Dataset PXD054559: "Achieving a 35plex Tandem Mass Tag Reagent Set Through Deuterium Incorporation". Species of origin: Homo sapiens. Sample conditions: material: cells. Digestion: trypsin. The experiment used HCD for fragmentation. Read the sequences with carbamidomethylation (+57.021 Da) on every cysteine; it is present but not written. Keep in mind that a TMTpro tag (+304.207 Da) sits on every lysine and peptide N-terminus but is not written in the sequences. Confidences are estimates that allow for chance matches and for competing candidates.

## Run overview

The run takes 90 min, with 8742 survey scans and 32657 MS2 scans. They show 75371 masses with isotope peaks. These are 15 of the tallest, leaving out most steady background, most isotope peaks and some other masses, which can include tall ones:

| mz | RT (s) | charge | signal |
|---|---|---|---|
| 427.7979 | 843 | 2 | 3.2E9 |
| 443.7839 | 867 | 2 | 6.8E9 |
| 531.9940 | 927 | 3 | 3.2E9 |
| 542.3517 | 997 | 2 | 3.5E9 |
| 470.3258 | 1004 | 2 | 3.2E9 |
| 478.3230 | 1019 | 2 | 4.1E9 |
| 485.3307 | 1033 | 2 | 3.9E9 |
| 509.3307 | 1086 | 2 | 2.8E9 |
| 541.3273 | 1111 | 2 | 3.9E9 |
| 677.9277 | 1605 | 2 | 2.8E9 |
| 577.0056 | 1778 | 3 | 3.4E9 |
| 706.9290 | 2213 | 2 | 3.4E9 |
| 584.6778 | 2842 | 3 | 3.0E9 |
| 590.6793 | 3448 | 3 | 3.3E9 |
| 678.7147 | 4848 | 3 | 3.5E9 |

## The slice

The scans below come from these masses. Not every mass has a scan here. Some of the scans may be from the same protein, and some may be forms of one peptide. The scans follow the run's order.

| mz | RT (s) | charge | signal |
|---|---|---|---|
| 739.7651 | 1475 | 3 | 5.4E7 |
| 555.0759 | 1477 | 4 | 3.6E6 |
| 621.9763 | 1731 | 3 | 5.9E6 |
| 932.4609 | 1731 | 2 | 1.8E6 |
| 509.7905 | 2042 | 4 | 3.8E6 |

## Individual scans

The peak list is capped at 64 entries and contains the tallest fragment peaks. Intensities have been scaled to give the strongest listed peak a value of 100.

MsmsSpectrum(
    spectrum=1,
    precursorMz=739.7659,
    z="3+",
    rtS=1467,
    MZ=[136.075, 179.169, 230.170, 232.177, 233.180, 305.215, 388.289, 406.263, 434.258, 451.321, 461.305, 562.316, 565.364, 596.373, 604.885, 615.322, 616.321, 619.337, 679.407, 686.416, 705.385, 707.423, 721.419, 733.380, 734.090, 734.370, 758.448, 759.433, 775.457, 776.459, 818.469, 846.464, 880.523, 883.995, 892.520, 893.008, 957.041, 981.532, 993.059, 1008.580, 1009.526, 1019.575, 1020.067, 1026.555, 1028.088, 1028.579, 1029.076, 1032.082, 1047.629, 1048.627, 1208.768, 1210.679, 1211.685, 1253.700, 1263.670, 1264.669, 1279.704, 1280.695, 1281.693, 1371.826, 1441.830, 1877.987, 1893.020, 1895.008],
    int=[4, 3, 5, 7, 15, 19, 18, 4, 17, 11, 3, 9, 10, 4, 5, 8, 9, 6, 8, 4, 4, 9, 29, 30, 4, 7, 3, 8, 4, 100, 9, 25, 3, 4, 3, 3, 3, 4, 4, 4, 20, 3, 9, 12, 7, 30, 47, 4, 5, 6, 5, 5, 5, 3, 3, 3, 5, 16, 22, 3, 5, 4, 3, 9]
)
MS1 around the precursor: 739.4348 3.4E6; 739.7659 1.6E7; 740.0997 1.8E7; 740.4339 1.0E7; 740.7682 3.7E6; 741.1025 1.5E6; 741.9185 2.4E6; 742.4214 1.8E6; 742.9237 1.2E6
Peak labels: imm(Y) (136.08), intact tag (305.22), a1 (406.26), b1 (434.26), y1 (451.32), b2 (562.32), y2 (565.36), y5-17^2 (596.37), y5^2 (604.89), b3 (619.34), y3 (679.41), y6^2 (686.42), a4 (705.39), b7^2 (721.42), b4 (733.38), p-17^3 (734.09), y4-18 (758.45), y4-17 (759.43), y4 (776.46), a5 (818.47), b5 (846.46), b10^2 (884.00), y10^2 (892.52), a6 (981.53), b6 (1009.53), y5 (1208.77), y6 (1371.83), b7 (1441.83)
Best match: EQGNIYKPNNK (confidence 99%)
Protein: Caveolin-1 (CAV1, Q03135)

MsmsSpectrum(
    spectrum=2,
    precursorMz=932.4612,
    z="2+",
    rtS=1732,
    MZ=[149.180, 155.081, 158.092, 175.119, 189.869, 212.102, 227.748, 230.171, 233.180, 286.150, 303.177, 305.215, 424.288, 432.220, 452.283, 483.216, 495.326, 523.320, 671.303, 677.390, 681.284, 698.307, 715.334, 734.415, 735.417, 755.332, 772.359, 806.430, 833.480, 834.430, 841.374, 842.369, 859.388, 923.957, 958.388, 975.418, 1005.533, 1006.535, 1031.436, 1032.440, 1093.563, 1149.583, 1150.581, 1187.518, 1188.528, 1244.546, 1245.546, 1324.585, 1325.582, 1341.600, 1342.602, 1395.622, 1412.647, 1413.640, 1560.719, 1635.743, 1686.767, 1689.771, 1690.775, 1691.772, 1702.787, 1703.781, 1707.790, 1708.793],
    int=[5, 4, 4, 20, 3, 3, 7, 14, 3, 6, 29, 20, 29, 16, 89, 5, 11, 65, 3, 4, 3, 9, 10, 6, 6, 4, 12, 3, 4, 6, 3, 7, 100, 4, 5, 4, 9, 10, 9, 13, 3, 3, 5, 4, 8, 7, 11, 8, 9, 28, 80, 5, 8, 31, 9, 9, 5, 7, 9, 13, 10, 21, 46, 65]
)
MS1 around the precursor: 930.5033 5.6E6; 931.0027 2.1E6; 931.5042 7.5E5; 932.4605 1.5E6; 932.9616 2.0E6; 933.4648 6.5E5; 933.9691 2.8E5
Peak labels: internal PG (155.08), y1-17 (158.09), y1 (175.12), internal PGG (212.10), y2-17 (286.15), y2 (303.18), intact tag (305.22), a1 (424.29), y3 (432.22), b1 (452.28), internal PGGVGD (483.22), a2 (495.33), b2 (523.32), y14^2 (671.30), b4 (677.39), y6-17 (698.31), y6 (715.33), b5 (734.42), y7-17 (755.33), y7 (772.36), b6 (833.48), y8-18 (841.37), y8-17 (842.37), y8 (859.39), b8 (1005.53), b8 13C (1006.54), y10 (1031.44), b10 (1149.58), y12 (1187.52), y13 (1244.55), y14-17 (1324.59), y14-17 13C (1325.58), y14 (1341.60), y15-17 (1395.62), y15 (1412.65)
Best match: FAPGGVGDSGPGEEQR (confidence 99%)
Protein: Sestrin-2 (SESN2, P58004)

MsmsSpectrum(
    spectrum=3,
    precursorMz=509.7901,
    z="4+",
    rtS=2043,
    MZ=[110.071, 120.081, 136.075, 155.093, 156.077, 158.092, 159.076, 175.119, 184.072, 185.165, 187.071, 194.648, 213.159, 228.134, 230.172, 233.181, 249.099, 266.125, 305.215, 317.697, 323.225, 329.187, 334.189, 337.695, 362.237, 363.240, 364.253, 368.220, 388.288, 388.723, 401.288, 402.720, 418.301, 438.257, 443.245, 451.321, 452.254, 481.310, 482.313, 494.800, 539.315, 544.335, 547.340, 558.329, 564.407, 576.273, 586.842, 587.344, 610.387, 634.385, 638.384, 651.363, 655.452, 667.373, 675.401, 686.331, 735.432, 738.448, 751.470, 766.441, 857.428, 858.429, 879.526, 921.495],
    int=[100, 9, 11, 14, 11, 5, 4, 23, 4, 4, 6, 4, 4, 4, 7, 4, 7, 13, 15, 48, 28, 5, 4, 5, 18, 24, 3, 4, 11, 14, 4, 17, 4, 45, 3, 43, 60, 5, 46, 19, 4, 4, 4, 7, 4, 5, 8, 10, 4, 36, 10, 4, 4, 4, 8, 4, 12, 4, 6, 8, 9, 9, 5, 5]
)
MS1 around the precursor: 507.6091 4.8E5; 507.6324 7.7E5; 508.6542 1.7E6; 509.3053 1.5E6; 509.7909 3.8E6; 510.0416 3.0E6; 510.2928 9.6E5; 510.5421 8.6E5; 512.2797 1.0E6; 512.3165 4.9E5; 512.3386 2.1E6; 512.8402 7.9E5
Peak labels: imm(H) (110.07), imm(F) (120.08), internal TG (159.08), internal GS[-18.0106]G (184.07), internal VL-28 (185.17), internal GE (187.07), internal VL (213.16), intact tag (305.22), y4^2 (317.70), b3^2 (329.19), y5^2 (368.22), b4^2 (402.72), b5-18^2 (443.25), y1 (451.32), b5^2 (452.25), b7^2 (558.33), b8^2 (586.84), b8^2 13C (587.34), y4 (634.39), b9^2 (651.36), y5 (735.43), y7 (921.50)
Best match: HQSFVLVGETGS[-18.0106]GK (confidence 85%)
Protein: ATP-dependent RNA helicase DHX15 (DHX15, O43143)

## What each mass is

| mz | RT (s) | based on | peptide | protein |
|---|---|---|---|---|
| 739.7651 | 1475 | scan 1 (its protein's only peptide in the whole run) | EQGNIYKPNNK | CAV1 (rests on one peptide) |
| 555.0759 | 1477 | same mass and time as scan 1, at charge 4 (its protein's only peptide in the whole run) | EQGNIYKPNNK | CAV1 (rests on one peptide) |
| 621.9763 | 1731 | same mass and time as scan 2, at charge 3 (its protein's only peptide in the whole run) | FAPGGVGDSGPGEEQR | SESN2 (rests on one peptide) |
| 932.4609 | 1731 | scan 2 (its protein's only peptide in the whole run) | FAPGGVGDSGPGEEQR | SESN2 (rests on one peptide) |
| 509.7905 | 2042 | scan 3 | HQSFVLVGETGS[-18.0106]GK | DHX15 |